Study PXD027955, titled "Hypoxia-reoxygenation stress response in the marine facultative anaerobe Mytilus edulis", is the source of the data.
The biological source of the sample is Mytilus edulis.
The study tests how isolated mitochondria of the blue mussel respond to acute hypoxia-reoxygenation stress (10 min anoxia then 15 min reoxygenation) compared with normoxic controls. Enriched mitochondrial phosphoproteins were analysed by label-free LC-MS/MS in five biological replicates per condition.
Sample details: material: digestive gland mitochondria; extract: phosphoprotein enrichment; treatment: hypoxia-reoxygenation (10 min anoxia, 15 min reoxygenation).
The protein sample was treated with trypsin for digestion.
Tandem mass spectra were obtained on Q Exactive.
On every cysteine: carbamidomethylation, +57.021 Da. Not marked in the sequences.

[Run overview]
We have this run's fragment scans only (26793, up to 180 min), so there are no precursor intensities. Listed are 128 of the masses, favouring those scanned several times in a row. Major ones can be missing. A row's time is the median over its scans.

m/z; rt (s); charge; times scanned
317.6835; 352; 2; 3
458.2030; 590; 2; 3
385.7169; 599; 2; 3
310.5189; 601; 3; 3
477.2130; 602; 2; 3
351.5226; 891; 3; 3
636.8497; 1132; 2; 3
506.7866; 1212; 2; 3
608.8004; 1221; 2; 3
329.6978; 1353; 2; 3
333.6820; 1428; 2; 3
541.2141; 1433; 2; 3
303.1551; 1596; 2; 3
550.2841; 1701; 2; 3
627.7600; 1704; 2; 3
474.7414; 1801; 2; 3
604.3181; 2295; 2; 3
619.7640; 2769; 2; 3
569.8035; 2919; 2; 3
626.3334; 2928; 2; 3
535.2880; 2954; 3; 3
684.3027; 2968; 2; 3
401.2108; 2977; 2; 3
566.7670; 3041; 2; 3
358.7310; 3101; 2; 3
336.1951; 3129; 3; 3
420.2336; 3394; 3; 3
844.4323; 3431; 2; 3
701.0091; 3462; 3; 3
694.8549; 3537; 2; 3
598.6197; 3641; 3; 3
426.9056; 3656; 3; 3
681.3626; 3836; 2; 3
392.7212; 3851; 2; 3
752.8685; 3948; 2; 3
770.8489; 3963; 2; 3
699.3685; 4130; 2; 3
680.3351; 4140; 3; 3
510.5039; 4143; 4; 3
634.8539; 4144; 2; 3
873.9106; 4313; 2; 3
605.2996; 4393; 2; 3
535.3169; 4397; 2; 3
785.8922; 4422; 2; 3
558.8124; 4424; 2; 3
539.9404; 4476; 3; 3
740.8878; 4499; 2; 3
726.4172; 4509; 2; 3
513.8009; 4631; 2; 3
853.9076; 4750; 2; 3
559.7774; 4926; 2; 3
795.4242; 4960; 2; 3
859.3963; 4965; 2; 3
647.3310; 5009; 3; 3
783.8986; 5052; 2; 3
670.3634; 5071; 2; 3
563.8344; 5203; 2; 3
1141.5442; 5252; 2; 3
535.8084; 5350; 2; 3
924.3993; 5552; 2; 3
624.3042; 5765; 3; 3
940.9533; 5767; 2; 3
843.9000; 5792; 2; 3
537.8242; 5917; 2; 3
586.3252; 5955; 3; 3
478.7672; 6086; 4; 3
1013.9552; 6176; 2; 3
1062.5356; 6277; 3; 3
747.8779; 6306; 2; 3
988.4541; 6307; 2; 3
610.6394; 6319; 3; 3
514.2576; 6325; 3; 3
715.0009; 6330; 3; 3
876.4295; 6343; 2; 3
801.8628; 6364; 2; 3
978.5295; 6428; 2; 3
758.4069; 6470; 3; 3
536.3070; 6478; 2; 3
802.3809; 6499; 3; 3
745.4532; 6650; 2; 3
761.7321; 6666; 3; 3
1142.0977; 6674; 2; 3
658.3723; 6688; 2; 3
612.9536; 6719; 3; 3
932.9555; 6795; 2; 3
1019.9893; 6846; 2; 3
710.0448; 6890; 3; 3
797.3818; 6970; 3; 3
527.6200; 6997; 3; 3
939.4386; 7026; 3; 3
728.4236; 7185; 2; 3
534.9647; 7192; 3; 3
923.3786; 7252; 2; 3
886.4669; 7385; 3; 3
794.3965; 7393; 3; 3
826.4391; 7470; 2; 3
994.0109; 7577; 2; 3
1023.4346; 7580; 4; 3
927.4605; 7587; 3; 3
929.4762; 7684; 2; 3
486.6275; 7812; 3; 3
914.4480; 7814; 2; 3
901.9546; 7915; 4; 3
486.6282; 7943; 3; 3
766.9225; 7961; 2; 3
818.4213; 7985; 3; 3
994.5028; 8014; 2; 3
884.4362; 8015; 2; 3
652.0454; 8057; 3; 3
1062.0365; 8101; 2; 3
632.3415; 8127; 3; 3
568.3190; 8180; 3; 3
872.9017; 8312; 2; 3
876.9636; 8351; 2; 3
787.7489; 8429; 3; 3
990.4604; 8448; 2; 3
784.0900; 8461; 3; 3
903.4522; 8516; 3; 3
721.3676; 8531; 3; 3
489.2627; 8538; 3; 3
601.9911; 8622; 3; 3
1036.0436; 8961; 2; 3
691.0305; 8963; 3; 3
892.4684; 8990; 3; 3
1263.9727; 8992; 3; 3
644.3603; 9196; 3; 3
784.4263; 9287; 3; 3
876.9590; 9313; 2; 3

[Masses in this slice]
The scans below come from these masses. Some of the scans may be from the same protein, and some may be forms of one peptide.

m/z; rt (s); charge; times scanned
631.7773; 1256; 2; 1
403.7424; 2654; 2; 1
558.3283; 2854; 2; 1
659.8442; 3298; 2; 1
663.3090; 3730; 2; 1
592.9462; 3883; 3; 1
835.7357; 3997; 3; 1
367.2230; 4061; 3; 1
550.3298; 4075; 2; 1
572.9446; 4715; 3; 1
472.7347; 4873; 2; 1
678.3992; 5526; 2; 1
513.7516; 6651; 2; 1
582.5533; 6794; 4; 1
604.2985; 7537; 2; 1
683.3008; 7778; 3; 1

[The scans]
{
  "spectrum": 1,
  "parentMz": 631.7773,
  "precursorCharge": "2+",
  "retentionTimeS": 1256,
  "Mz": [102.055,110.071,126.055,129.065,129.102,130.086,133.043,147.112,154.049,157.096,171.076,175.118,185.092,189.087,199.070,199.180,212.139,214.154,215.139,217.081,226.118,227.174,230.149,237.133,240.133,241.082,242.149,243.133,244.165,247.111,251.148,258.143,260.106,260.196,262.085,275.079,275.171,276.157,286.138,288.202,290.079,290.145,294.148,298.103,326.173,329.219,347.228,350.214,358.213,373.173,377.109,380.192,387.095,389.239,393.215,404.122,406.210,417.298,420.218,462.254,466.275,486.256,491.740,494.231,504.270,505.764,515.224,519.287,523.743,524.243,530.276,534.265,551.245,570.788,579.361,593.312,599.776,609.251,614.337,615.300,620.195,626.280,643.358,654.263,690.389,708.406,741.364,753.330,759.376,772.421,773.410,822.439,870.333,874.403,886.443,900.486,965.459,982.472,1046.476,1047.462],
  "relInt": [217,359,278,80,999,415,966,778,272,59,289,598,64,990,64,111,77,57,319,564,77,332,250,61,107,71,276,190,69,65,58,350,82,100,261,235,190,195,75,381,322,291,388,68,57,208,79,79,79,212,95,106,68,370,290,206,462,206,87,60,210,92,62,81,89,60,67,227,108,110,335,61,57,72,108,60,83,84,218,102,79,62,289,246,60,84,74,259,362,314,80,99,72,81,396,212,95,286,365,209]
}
Assigned peaks: y1 +K 147.112; y2 +M[+15.9949] 294.148; y3 +V 393.215; y4 +H 530.276; y5 +L 643.358; y7 +NE 886.443; y8 +C 1046.476; y8++ 523.743; b2 +SE 217.081; b3 +C 377.109; b5 +NE 620.195; b7 +LH 870.333; y1-H2O 129.102; y1-NH3 130.086; y2-CH4SO 230.149; y3-CH4SO 329.219; y4-CH4SO 466.275; y5-CH4SO 579.361; y6-CH4SO 708.406; y7-CH4SO 822.439; y8-CH4SO 982.472; y8-CH4SO++ 491.740; y8-NH3++ 515.224; b2-H2O 199.070; a2 189.087; prec-CH4SO++ 599.776; int. ELH 380.192; int. ECN 404.122; int. NELH 494.231; immonium E 102.055; immonium H 110.071; immonium C(cam) 133.043; y8++ M+1 524.243
Assignment: SECNELHVM[+15.9949]K 99%
Protein: DNAJC10 (MEDL_47764, A0A8S3TVC8)

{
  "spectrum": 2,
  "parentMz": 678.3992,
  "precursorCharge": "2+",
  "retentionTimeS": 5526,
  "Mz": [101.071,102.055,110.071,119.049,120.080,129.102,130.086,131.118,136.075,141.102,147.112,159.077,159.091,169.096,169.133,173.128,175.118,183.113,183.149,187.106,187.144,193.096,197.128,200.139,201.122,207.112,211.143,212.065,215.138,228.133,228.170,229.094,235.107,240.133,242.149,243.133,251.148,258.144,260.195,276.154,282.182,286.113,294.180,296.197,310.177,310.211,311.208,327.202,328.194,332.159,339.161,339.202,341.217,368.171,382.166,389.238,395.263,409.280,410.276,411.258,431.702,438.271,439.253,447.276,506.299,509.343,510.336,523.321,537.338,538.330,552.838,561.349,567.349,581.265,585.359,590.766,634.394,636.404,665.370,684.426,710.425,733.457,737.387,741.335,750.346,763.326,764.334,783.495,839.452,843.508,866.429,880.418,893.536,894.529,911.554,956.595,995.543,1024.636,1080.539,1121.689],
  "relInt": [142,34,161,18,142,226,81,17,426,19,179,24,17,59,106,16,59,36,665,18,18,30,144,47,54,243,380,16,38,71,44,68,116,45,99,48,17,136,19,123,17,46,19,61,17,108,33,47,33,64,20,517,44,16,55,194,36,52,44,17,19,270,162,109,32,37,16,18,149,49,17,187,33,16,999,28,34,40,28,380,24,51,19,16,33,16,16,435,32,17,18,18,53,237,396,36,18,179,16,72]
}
Assigned peaks: y1 +K 147.112; y2 +E 276.154; y3 +I 389.238; y5 +PV 585.359; y6 +V 684.426; y7 +V 783.495; y8 +Q 911.554; y9 +L 1024.636; y10 +P 1121.689; y10++ 561.349; b2 +YA 235.107; b3 +P 332.159; y1-H2O 129.102; y1-NH3 130.086; y2-H2O 258.144; y5-H2O 567.349; y8-H2O 893.536; y8-NH3 894.529; y8-H2O++ 447.276; y10-NH3++ 552.838; a2 207.112; int. AP-CO 141.102; int. AP 169.096; int. VP-CO 169.133; int. PL-CO 183.149; int. VP 197.128; int. QV-CO 200.139; int. PL 211.143; int. IE-CO 215.138; int. QV 228.133; int. LQ 242.149; int. IE 243.133; int. APL 282.182; int. VVP 296.197; int. PVI 310.211; int. QVV 327.202; int. PLQ 339.202; int. LQV 341.217; int. VVPV 395.263; int. VPVI 409.280; int. PLQV 438.271; int. PVIE 439.253; int. PLQVV 537.338; int. PLQVVP 634.394; immonium Q 101.071; immonium E 102.055; immonium Y 136.075
Assignment: YAPLQVVPVIEK 99%
Protein: CYRIA/CYRIB Rac1 binding domain-containing protein (MEDL_13095, A0A8S3QVK3)

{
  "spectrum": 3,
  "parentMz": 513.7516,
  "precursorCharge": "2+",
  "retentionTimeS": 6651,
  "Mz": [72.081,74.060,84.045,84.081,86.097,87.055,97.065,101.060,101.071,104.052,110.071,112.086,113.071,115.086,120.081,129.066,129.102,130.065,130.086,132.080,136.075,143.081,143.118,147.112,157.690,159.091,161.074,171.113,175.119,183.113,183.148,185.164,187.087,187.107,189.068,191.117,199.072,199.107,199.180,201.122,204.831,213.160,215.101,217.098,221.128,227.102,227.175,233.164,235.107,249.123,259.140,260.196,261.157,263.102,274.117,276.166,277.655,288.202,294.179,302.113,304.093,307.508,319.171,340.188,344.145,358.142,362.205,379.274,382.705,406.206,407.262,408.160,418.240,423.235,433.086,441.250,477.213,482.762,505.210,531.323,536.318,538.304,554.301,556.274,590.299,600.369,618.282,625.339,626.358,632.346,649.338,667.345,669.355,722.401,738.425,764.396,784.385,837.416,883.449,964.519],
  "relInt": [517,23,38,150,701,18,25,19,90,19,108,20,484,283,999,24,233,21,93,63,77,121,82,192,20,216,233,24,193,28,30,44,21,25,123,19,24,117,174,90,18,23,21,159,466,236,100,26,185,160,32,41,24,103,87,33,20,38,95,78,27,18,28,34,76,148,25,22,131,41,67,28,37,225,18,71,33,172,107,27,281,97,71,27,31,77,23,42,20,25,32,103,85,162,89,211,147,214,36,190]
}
Assigned peaks: y1 +R 175.119; y2 +T 276.166; y3 +F 423.235; y4 +I 536.318; y5 +W 722.401; y6 +D 837.416; b2 +GM 189.068; b3 +D 304.093; y2-NH3 259.140; y3-NH3 406.206; a2 161.074; int. IFT 362.205; immonium T 74.060; immonium L/I 86.097; immonium M 104.052; immonium R-NH3 112.086; immonium F 120.081; immonium W 159.091
Assignment: GMDWIFTR isolated at M+1 99%
Protein: Bicarbonate transporter-like transmembrane domain-containing protein (MEDL_56138, A0A8S3UN20)

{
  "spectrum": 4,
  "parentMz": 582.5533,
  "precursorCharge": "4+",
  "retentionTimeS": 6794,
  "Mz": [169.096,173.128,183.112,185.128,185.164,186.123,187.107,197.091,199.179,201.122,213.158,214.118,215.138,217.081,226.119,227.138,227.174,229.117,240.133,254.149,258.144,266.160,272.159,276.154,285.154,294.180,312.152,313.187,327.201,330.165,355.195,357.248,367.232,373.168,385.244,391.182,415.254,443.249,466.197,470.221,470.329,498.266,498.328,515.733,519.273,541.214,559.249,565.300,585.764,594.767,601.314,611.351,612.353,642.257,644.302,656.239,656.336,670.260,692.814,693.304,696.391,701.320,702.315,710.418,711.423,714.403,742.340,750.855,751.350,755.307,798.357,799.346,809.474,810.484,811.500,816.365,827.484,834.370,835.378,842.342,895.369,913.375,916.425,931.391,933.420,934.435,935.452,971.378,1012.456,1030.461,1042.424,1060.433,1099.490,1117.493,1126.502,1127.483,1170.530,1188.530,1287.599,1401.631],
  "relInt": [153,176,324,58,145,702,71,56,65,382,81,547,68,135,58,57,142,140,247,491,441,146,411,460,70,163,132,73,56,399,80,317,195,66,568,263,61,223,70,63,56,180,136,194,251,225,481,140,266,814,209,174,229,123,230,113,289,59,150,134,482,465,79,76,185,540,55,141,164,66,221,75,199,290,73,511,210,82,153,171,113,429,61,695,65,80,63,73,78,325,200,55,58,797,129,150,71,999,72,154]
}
Assigned peaks: y2 +EK 276.154; y3 +D 391.182; y4 +K 519.273; y5 +H 656.336; y6 +C 816.365; y7 +D 931.391; y7++ 466.197; y8 +V 1030.461; y8++ 515.733; y9 +S 1117.493; y9++ 559.249; y9+++ 373.168; y10 +A 1188.530; y10++ 594.767; y11 +V 1287.599; y11++ 644.302; y12 +N 1401.631; y12++ 701.320; y13++ +V 750.855; b2 +LS 201.122; b3 +A 272.159; b4 +I 385.244; b5 +L 498.328; b7 +TD 714.403; b8 +L 827.484; y2-H2O 258.144; y6-H2O 798.357; y6-NH3 799.346; y7-H2O 913.375; y8-H2O 1012.456; y9-H2O 1099.490; y10-H2O 1170.530; y10-H2O++ 585.764; y12-NH3++ 692.814; y13-NH3++ 742.340; b2-H2O 183.112; b3-H2O 254.149; b4-H2O 367.232; b7-H2O 696.391; b8-H2O 809.474; a2 173.128; a4 357.248; a5 470.329; int. SV-H2O 169.096; int. AI 185.128; int. LV-CO 185.164; int. VN-CO 186.123; int. SV 187.107; int. IL-CO 199.179; int. LV 213.158; int. VN 214.118; int. LT 215.138; int. TD 217.081; int. IL 227.174; int. DL 229.117; int. HK 266.160; int. NVA 285.154; int. LTD-H2O 312.152; int. VNV 313.187; int. LVN 327.201; int. LTD 330.165; int. ILTD 443.249; int. DCHK 541.214
Assignment: LSAILTDLVNVASVDCHKDEK 99%
Protein: DNAJC10 (MEDL_47764, A0A8S3TVC8)

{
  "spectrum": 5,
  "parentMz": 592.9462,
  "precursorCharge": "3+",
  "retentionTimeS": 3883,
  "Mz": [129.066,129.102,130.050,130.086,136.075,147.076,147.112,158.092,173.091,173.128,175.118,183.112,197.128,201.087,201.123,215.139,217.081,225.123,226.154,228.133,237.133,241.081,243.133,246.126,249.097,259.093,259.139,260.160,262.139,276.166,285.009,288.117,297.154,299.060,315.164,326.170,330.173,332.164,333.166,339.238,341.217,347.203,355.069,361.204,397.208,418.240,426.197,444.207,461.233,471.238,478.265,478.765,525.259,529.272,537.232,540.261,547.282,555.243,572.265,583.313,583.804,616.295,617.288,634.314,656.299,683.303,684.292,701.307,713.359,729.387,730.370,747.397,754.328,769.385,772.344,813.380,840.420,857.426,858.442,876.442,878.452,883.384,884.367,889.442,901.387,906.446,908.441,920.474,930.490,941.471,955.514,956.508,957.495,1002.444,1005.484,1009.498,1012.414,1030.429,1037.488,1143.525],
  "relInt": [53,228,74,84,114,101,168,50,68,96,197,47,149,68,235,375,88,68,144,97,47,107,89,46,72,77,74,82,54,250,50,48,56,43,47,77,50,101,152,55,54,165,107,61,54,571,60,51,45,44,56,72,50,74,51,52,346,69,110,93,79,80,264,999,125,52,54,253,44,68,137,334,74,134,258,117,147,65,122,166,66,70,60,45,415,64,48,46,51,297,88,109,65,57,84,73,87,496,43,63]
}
Assigned peaks: y1 +R 175.118; y2 +T 276.166; y3 +A 347.203; y4 +A 418.240; y5 +E 547.282; y6 +S 634.314; y7 +L 747.397; y8 +E 876.442; y9 +E 1005.484; b3 +KGE 315.164; b4 +E 444.207; b5 +Q 572.265; b6 +E 701.307; b7 +A 772.344; b8 +E 901.387; b9 +E 1030.429; y1-NH3 158.092; y2-NH3 259.139; y3-NH3 330.173; y5-H2O 529.272; y6-NH3 617.288; y7-H2O 729.387; y7-NH3 730.370; b3-H2O 297.154; b4-H2O 426.197; b5-NH3 555.243; b6-H2O 683.303; b7-H2O 754.328; b8-H2O 883.384; b8-NH3 884.367; b9-H2O 1012.414; int. AT 173.091; int. LS-CO 173.128; int. LS-H2O 183.112; int. EA 201.087; int. LS 201.123; int. EL-CO 215.139; int. SE 217.081; int. EL-H2O 225.123; int. EE-H2O 241.081; int. EL 243.133; int. EE 259.093; int. SEA 288.117
Assignment: KGEEQEAEELSEAATR 99%
Protein: Bicarbonate transporter-like transmembrane domain-containing protein (MEDL_56138, A0A8S3UN20)

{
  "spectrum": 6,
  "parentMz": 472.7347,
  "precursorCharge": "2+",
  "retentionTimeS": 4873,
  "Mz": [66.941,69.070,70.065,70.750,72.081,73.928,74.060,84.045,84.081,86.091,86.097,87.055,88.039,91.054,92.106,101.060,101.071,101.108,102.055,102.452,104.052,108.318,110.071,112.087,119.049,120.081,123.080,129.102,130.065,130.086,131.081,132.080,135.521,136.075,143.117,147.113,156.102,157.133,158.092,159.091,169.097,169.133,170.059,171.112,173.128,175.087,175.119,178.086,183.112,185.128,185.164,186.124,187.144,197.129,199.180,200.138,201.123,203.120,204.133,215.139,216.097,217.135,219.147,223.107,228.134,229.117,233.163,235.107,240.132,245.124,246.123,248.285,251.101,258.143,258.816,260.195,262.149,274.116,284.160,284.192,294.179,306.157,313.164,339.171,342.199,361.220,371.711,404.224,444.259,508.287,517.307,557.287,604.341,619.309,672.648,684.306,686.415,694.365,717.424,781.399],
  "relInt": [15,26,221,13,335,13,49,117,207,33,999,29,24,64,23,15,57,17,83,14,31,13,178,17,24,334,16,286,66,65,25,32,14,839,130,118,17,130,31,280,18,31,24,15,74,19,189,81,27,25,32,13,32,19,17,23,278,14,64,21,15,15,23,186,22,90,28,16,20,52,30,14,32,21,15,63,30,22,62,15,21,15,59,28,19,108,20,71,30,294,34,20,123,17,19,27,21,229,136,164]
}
Assigned peaks: y1 +R 175.119; y2 +S 262.149; y3 +V 361.220; y4 +F 508.287; y5 +W 694.365; y6 +S 781.399; b2 +YS 251.101; y1-NH3 158.092; y2-NH3 245.124; y5-NH3++ 339.171; a2 223.107; immonium V 72.081; immonium R-NH3 112.087; immonium F 120.081; immonium Y 136.075; immonium W 159.091
Assignment: YSWFVSR 99%
Protein: Asl1-like glycosyl hydrolase catalytic domain-containing protein (MEDL_15371, A0A8S3QYJ2)

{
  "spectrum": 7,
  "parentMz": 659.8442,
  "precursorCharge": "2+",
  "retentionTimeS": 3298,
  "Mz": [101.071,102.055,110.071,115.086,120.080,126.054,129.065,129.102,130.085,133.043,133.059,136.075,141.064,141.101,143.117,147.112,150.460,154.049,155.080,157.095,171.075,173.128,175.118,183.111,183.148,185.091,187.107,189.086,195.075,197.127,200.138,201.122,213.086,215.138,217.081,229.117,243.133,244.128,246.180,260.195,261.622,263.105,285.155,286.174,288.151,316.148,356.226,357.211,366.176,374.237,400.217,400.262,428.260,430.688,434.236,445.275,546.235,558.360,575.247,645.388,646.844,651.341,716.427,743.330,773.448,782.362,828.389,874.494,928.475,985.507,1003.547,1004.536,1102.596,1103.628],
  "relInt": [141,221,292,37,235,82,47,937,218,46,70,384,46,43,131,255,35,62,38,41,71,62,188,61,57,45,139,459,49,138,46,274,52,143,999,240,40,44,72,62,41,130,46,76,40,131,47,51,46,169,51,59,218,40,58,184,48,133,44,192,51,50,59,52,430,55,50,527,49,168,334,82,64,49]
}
Assigned peaks: y1 +K 147.112; y2 +V 246.180; y3 +Q 374.237; y4 +A 445.275; y5 +L 558.360; y6 +S 645.388; y7 +A 716.427; y8 +G 773.448; y9 +T 874.494; y11 +VE 1102.596; b2 +SE 217.081; b3 +V 316.148; b5 +ET 546.235; y1-H2O 129.102; y1-NH3 130.085; y3-H2O 356.226; y3-NH3 357.211; a2 189.086; a3 288.151; int. GA 129.065; int. SL-CO 173.128; int. SL-H2O 183.111; int. SL 201.122; int. EV 229.117; int. SLAQ 400.217; immonium Q 101.071; immonium E 102.055
Assignment: SEVETGASLAQVK 99%
Protein: COL6A (MEDL_61672, A0A8S3UXN4)

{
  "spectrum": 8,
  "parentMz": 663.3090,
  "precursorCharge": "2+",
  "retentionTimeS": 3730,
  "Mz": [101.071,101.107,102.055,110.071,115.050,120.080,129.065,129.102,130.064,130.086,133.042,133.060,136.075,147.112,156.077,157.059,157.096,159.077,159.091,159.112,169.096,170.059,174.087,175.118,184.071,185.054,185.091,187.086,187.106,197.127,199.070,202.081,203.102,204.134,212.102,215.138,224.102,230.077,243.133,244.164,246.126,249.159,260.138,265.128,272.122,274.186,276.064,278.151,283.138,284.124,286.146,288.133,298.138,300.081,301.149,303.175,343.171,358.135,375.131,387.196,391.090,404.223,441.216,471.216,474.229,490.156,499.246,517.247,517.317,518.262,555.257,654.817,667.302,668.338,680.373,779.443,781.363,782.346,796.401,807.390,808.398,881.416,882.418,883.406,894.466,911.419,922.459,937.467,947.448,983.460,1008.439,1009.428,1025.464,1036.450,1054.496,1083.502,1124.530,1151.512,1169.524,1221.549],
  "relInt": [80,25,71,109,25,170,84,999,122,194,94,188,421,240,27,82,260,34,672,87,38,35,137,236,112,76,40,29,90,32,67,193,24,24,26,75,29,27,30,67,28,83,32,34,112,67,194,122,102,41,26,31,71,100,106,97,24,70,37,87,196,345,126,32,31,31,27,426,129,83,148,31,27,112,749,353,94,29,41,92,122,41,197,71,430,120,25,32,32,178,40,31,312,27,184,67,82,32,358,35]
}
Assigned peaks: y1 +K 147.112; y2 +M 278.151; y3 +Y 441.216; y4 +N 555.257; y5 +L 668.338; y6 +Q 796.401; y7 +D 911.419; y8 +N 1025.464; y9 +V 1124.530; b2 +NS 202.081; b3 +V 301.149; y1-H2O 129.102; y1-NH3 130.086; y8-NH3 1008.439; b2-H2O 184.071; b2-NH3 185.054; b3-H2O 283.138; b3-NH3 284.124; a2 174.087; int. NDQ 358.135; int. NDQL 471.216; immonium Q 101.071; immonium K 101.107; immonium Y 136.075
Assignment: NSVNDQLNYMK 99%
Protein: Asl1-like glycosyl hydrolase catalytic domain-containing protein (MEDL_15371, A0A8S3QYJ2)

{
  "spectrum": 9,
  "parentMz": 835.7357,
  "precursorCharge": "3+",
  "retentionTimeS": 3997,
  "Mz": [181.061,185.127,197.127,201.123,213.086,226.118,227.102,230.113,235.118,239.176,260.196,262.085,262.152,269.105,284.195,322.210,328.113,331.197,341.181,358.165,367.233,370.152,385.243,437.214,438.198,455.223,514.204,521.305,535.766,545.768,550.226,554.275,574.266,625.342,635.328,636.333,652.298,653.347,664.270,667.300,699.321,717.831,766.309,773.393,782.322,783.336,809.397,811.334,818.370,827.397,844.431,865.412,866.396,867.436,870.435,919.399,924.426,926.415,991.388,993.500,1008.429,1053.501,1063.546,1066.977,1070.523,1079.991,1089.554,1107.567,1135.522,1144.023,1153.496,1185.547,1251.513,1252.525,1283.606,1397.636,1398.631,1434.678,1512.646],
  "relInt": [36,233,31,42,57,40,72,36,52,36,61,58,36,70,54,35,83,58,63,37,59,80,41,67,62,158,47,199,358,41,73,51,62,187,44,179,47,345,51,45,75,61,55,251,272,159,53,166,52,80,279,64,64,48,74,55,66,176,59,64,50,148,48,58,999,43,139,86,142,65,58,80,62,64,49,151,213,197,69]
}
Assigned peaks: y2 +LK 260.196; y4 +NF 521.305; y5 +D 636.333; y6 +H 773.393; y7 +A 844.431; y9 +PE 1070.523; y9++ 535.766; y10 +D 1185.547; y12 +PD 1397.636; y12++ 699.321; y16++ 926.415; b2 +LA 185.127; b3 +V 284.195; b4 +T 385.243; b6 +MH 653.347; b8 +PD 865.412; b9 +K 993.500; b10 +N 1107.567; b10++ 554.275; b13 +PDD 1434.678; b13++ 717.831; b16++ +PEA 866.396; y7-NH3 827.397; y9-NH3 1053.501; b4-H2O 367.233; b6-H2O 635.328; b10-H2O 1089.554; b10-NH3++ 545.768; a6 625.342; int. VT 201.123; int. PD 213.086; int. PE 227.102; int. HP 235.118; int. MH 269.105; int. PDD 328.113; int. PDK 341.181; int. TMH 370.152; int. PDKN 455.223; int. HDNF 514.204; int. PEAHD 550.226; int. PEAHDN 664.270; int. PDKNPD 667.300; y12 M+1 1398.631
Assignment: LAVTMHPDKNPDDPEAHDNFLK isolated at M+1 99%
Protein: DNAJC10 (MEDL_47764, A0A8S3TVC8)

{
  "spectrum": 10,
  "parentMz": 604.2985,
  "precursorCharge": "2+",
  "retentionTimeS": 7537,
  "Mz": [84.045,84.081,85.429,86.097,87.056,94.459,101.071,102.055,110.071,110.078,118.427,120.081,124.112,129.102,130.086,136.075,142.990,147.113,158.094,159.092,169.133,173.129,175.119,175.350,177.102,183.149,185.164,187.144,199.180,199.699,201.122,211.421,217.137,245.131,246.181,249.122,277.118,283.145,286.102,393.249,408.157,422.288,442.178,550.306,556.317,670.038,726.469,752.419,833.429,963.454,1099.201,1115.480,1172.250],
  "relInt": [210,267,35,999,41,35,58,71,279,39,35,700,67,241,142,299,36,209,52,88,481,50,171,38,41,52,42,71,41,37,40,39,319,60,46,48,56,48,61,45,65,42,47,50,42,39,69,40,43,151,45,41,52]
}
Assigned peaks: y1 +K 147.113; y2 +V 246.181; y3 +F 393.249; y4 +Y 556.317; y7 +EFM 963.454; b2 +LM 245.131; y1-H2O 129.102; y1-NH3 130.086; a2 217.137; int. EF-CO 249.122; int. EF 277.118; int. MEF 408.157; int. FMY 442.178; immonium E-H2O 84.045; immonium K-NH3 84.081; immonium L/I 86.097; immonium E 102.055; immonium F 120.081; immonium Y 136.075
Assignment: LMEFMYFVK 99%
Protein: CYRIA/CYRIB Rac1 binding domain-containing protein (MEDL_13095, A0A8S3QVK3)

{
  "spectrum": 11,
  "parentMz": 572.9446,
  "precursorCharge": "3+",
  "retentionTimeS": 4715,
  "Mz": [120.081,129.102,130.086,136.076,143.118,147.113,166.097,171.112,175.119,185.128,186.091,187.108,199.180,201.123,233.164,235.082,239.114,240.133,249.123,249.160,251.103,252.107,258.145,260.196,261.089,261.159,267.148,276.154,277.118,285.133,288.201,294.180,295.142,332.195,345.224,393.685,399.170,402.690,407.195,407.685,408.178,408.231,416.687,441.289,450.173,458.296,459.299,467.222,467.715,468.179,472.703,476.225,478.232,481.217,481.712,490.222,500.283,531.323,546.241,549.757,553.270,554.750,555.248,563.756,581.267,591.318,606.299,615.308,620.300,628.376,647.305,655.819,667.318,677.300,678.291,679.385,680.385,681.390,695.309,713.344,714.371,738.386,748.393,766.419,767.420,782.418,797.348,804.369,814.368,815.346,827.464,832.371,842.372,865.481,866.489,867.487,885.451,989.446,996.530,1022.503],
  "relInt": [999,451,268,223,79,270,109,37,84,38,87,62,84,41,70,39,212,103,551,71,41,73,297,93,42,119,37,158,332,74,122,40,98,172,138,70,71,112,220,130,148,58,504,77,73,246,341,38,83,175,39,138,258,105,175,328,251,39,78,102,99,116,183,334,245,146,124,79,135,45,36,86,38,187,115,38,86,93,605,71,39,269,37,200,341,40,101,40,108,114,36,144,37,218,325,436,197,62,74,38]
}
Assigned peaks: y1 +K 147.113; y2 +E 276.154; y3 +M 407.195; y4 +A 478.232; y5 +I 591.318; y6 +F 738.386; y7 +F 885.451; y8 +H 1022.503; b2 +HT 239.114; b4 +DN 468.179; b5 +I 581.267; b6 +N 695.309; b7 +H 832.371; b7++ 416.687; b8++ +F 490.222; b9++ +F 563.756; b10++ +I 620.300; b11++ +A 655.819; y1-H2O 129.102; y1-NH3 130.086; y2-H2O 258.145; b4-H2O 450.173; b6-H2O 677.300; b6-NH3 678.291; b7-NH3 815.346; b7-H2O++ 407.685; b7-NH3++ 408.178; b8-H2O++ 481.217; b8-NH3++ 481.712; b9-H2O++ 554.750; b9-NH3++ 555.248; b11-NH3++ 647.305; a5 553.270; a6 667.318; a7 804.369; int. IA 185.128; int. FI-CO 233.164; int. NH 252.107; int. ME 261.089; int. FI 261.159; int. FF-CO 267.148; int. HF 285.133; int. FF 295.142; int. FIA 332.195; int. NHFF 546.241; immonium F 120.081
Assignment: HTDNINHFFIAMEK 99%
Protein: IQGAP1 (MEDL_1903, A0A8S3PRI4)

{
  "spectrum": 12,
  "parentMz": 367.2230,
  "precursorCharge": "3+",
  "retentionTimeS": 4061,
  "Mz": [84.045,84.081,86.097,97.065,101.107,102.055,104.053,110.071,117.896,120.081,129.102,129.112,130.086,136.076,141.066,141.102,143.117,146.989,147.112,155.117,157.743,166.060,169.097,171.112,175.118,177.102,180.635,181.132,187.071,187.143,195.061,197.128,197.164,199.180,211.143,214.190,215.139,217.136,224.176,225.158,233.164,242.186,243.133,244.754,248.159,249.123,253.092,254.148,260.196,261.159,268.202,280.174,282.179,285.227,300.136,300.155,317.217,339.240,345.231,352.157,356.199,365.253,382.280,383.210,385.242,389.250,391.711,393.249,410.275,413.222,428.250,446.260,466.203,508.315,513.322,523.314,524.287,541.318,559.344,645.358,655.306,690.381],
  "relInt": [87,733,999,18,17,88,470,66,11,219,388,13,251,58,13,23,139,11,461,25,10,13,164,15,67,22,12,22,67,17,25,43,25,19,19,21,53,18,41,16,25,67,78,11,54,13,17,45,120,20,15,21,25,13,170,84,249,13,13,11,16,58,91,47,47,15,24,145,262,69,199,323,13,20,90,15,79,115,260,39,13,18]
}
Assigned peaks: y1 +K 147.112; y2 +I 260.196; y3 +G 317.217; y4 +E 446.260; y5 +L 559.344; y5++ 280.174; y6 +M 690.381; b2 +KL 242.186; b3 +P 339.240; b4 +A 410.275; b5 +M 541.318; y1-H2O 129.102; y1-NH3 130.086; y4-H2O 428.250; b2-H2O 224.176; b2-NH3 225.158; b4-NH3 393.249; b4-NH3++ 197.128; b5-NH3 524.287; a1 101.107; a2 214.190; a4 382.280; a5 513.322; int. PA-CO 141.102; int. GI-CO 143.117; int. PA 169.097; int. GI 171.112; int. EG 187.071; int. LP 211.143; int. LE-CO 215.139; int. LE 243.133; int. LPA 282.179; int. PAM 300.136; int. LEG 300.155; int. LPAM 413.222; immonium E-H2O 84.045; immonium K-NH3 84.081; immonium L/I 86.097; immonium E 102.055; immonium M 104.053
Assignment: KLPAMLEGIK 99%
Protein: DNAJC10 (MEDL_47764, A0A8S3TVC8)

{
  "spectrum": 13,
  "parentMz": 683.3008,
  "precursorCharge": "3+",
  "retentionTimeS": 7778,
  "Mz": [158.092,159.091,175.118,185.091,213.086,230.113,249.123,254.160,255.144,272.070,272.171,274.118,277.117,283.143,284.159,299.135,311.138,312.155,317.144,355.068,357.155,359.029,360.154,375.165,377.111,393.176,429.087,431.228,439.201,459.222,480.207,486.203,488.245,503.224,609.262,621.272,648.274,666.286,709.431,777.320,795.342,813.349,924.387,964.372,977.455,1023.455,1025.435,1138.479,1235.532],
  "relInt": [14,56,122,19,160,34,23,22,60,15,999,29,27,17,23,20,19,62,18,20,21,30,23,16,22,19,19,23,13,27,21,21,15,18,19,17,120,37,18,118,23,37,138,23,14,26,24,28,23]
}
Assigned peaks: y1 +R 175.118; y2 +P 272.171; y4 +TD 488.245; y5 +C 648.274; y6 +E 777.320; y7 +F 924.387; y8 +V 1023.455; y9 +D 1138.479; y10 +P 1235.532; y15+++ 621.272; b2 +WS 274.118; b3 +T 375.165; b4 +Q 503.224; b5 +Y 666.286; b6 +F 813.349; b8 +PD 1025.435; y1-NH3 158.092; y2-H2O 254.160; y2-NH3 255.144; y10-H2O++ 609.262; b3-H2O 357.155; b6-H2O 795.342; int. PD-CO 185.091; int. PD 213.086; int. TQ 230.113; int. FE-CO 249.123; int. FE 277.117; int. YF-CO 283.143; int. STQ-H2O 299.135; int. YF 311.138; int. PDV 312.155; int. STQ 317.144; int. FPD 360.154; int. CTD 377.111; int. TQY 393.176; int. FPDV 459.222; int. STQY 480.207; immonium W 159.091
Assignment: WSTQYFPDVFECTDPR 99%
Protein: COL6A (MEDL_61672, A0A8S3UXN4)

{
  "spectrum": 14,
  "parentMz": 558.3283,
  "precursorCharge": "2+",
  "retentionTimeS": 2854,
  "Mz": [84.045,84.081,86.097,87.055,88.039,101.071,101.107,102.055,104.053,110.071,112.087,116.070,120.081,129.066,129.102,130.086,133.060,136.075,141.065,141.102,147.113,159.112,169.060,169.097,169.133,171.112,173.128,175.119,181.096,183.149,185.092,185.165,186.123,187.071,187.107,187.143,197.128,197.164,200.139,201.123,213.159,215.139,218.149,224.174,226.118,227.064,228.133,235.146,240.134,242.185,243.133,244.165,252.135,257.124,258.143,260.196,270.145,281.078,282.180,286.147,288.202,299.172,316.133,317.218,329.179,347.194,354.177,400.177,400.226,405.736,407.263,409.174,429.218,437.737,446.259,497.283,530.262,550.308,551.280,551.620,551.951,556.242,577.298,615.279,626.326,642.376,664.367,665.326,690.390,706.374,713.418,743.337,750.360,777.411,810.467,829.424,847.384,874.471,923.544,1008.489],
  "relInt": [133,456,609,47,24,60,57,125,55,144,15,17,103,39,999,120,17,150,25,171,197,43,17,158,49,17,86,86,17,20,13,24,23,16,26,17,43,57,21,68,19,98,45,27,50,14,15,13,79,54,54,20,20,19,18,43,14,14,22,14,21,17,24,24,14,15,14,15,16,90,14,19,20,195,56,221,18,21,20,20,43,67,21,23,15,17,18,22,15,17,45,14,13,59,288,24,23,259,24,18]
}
Compared with scan 12, the neutral mass is about 15.99 Da heavier. Recurring here: scan 12's b2, y1, y2, y3 and y4. Shifted by that mass: that scan's y6 to 706.374.
Assigned peaks: y1 +K 147.113; y2 +I 260.196; y3 +G 317.218; y4 +E 446.259; y6 +M[+15.9949]L 706.374; y7 +A 777.411; y8 +P 874.471; y8++ 437.737; b2 +KL 242.185; b7++ 400.226; y1-H2O 129.102; y1-NH3 130.086; y6-CH4SO 642.376; y7-CH4SO 713.418; y8-CH4SO 810.467; y8-CH4SO++ 405.736; y8-NH3++ 429.218; b2-H2O 224.174; a1 101.107; int. LPA 282.180; int. PAM[+15.9949] 316.133; int. PAM[+15.9949]LEG 615.279; immonium E-H2O 84.045; immonium K-NH3 84.081; immonium L/I 86.097; immonium E 102.055; immonium M 104.053
Assignment: KLPAM[+15.9949]LEGIK 99%
Protein: DNAJC10 (MEDL_47764, A0A8S3TVC8)

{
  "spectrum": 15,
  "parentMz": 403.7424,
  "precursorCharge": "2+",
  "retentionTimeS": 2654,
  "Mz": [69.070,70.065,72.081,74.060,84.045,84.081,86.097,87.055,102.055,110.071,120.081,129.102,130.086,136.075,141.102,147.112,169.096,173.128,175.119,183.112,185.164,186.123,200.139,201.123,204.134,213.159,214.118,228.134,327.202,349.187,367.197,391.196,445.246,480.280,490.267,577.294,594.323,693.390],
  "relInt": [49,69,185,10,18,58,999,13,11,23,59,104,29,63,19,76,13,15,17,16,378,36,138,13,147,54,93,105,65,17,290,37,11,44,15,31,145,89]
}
Assigned peaks: y1 +K 147.112; y2 +G 204.134; y3 +Y 367.197; y4 +I 480.280; y5 +N 594.323; y6 +V 693.390; b2 +IV 213.159; b3 +N 327.202; y1-H2O 129.102; y1-NH3 130.086; y2-H2O 186.123; y3-H2O 349.187; y5-NH3 577.294; a2 185.164; int. NI-CO 200.139; int. VN 214.118; int. NI 228.134; int. NIY 391.196; int. VNIY 490.267; immonium V 72.081; immonium K-NH3 84.081; immonium L/I 86.097; immonium N 87.055; immonium Y 136.075
Assignment: IVNIYGK 99%
Protein: COL6A (MEDL_61672, A0A8S3UXN4)

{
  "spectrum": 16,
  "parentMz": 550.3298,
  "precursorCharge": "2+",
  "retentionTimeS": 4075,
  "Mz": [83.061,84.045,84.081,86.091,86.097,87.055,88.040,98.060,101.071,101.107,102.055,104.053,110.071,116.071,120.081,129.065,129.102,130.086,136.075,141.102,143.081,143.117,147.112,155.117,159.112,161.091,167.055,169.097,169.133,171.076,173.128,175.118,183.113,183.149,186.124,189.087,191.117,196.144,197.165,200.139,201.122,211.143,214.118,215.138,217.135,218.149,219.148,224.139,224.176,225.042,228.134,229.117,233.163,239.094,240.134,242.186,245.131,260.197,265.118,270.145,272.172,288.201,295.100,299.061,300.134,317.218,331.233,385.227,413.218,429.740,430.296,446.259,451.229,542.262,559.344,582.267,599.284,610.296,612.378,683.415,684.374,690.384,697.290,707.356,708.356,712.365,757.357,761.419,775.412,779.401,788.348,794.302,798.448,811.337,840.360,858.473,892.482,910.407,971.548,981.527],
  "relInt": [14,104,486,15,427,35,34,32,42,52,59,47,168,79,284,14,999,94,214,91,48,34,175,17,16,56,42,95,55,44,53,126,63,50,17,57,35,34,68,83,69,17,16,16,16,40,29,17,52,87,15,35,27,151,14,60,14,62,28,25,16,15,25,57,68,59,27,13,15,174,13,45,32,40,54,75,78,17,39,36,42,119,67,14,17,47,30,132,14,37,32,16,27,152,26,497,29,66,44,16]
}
Same neutral mass as scan 12, at another charge and at about the same time. The peaks in common include scan 12's b2, y1, y2, y3, y4, y5 and y6.
Assigned peaks: y1 +K 147.112; y2 +I 260.197; y3 +G 317.218; y4 +E 446.259; y5 +L 559.344; y6 +M 690.384; y7 +A 761.419; y8 +P 858.473; y8++ 429.740; y9 +L 971.548; b2 +KL 242.186; y1-H2O 129.102; y1-NH3 130.086; b2-H2O 224.176; a1 101.107; int. PAM 300.134; int. LPAM 413.218; int. PAMLE 542.262; int. PAMLEG 599.284; immonium E-H2O 84.045; immonium K-NH3 84.081; immonium L/I 86.097; immonium E 102.055; immonium M 104.053
Assignment: KLPAMLEGIK 99%
Protein: DNAJC10 (MEDL_47764, A0A8S3TVC8)

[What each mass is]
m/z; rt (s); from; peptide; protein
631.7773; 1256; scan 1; SECNELHVM[+15.9949]K; DNAJC10 (A0A8S3TVC8)
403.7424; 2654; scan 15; IVNIYGK; COL6A (A0A8S3UXN4)
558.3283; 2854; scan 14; KLPAM[+15.9949]LEGIK; DNAJC10 (A0A8S3TVC8)
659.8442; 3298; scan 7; SEVETGASLAQVK; COL6A (A0A8S3UXN4)
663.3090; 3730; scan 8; NSVNDQLNYMK; Asl1-like glycosyl hydrolase catalytic domain-containing protein (A0A8S3QYJ2)
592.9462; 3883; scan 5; KGEEQEAEELSEAATR; Bicarbonate transporter-like transmembrane domain-containing protein (A0A8S3UN20)
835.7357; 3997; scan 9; LAVTMHPDKNPDDPEAHDNFLK isolated at M+1; DNAJC10 (A0A8S3TVC8)
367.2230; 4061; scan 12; KLPAMLEGIK; DNAJC10 (A0A8S3TVC8)
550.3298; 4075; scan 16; KLPAMLEGIK; DNAJC10 (A0A8S3TVC8)
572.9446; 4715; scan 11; HTDNINHFFIAMEK; IQGAP1 (A0A8S3PRI4)
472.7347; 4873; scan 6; YSWFVSR; Asl1-like glycosyl hydrolase catalytic domain-containing protein (A0A8S3QYJ2)
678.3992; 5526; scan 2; YAPLQVVPVIEK; CYRIA/CYRIB Rac1 binding domain-containing protein (A0A8S3QVK3)
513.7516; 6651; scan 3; GMDWIFTR isolated at M+1; Bicarbonate transporter-like transmembrane domain-containing protein (A0A8S3UN20)
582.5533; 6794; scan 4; LSAILTDLVNVASVDCHKDEK; DNAJC10 (A0A8S3TVC8)
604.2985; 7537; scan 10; LMEFMYFVK; CYRIA/CYRIB Rac1 binding domain-containing protein (A0A8S3QVK3)
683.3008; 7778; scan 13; WSTQYFPDVFECTDPR; COL6A (A0A8S3UXN4)

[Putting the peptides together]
- Scans 1, 4, 9, 12, 14 and 16: 4 peptides of DNAJC10 (MEDL_47764, A0A8S3TVC8). These scans cover residues 535-556, 750-770, 856-865 and 876-885 of its 1137 residues.
- Scans 2 and 10: 2 peptides of CYRIA/CYRIB Rac1 binding domain-containing protein (MEDL_13095, A0A8S3QVK3). These scans cover residues 433-441 and 1311-1322 of its 1511 residues.
- Scans 3 and 5: 2 peptides of Bicarbonate transporter-like transmembrane domain-containing protein (MEDL_56138, A0A8S3UN20). These scans cover residues 383-390 and 416-431 of its 493 residues.
- Scans 6 and 8: 2 peptides of Asl1-like glycosyl hydrolase catalytic domain-containing protein (MEDL_15371, A0A8S3QYJ2). These scans cover residues 196-206 and 221-227 of its 258 residues.
- Scans 7, 13 and 15: 3 peptides of COL6A (MEDL_61672, A0A8S3UXN4). These scans cover residues 323-335, 341-356 and 358-364 of its 2657 residues.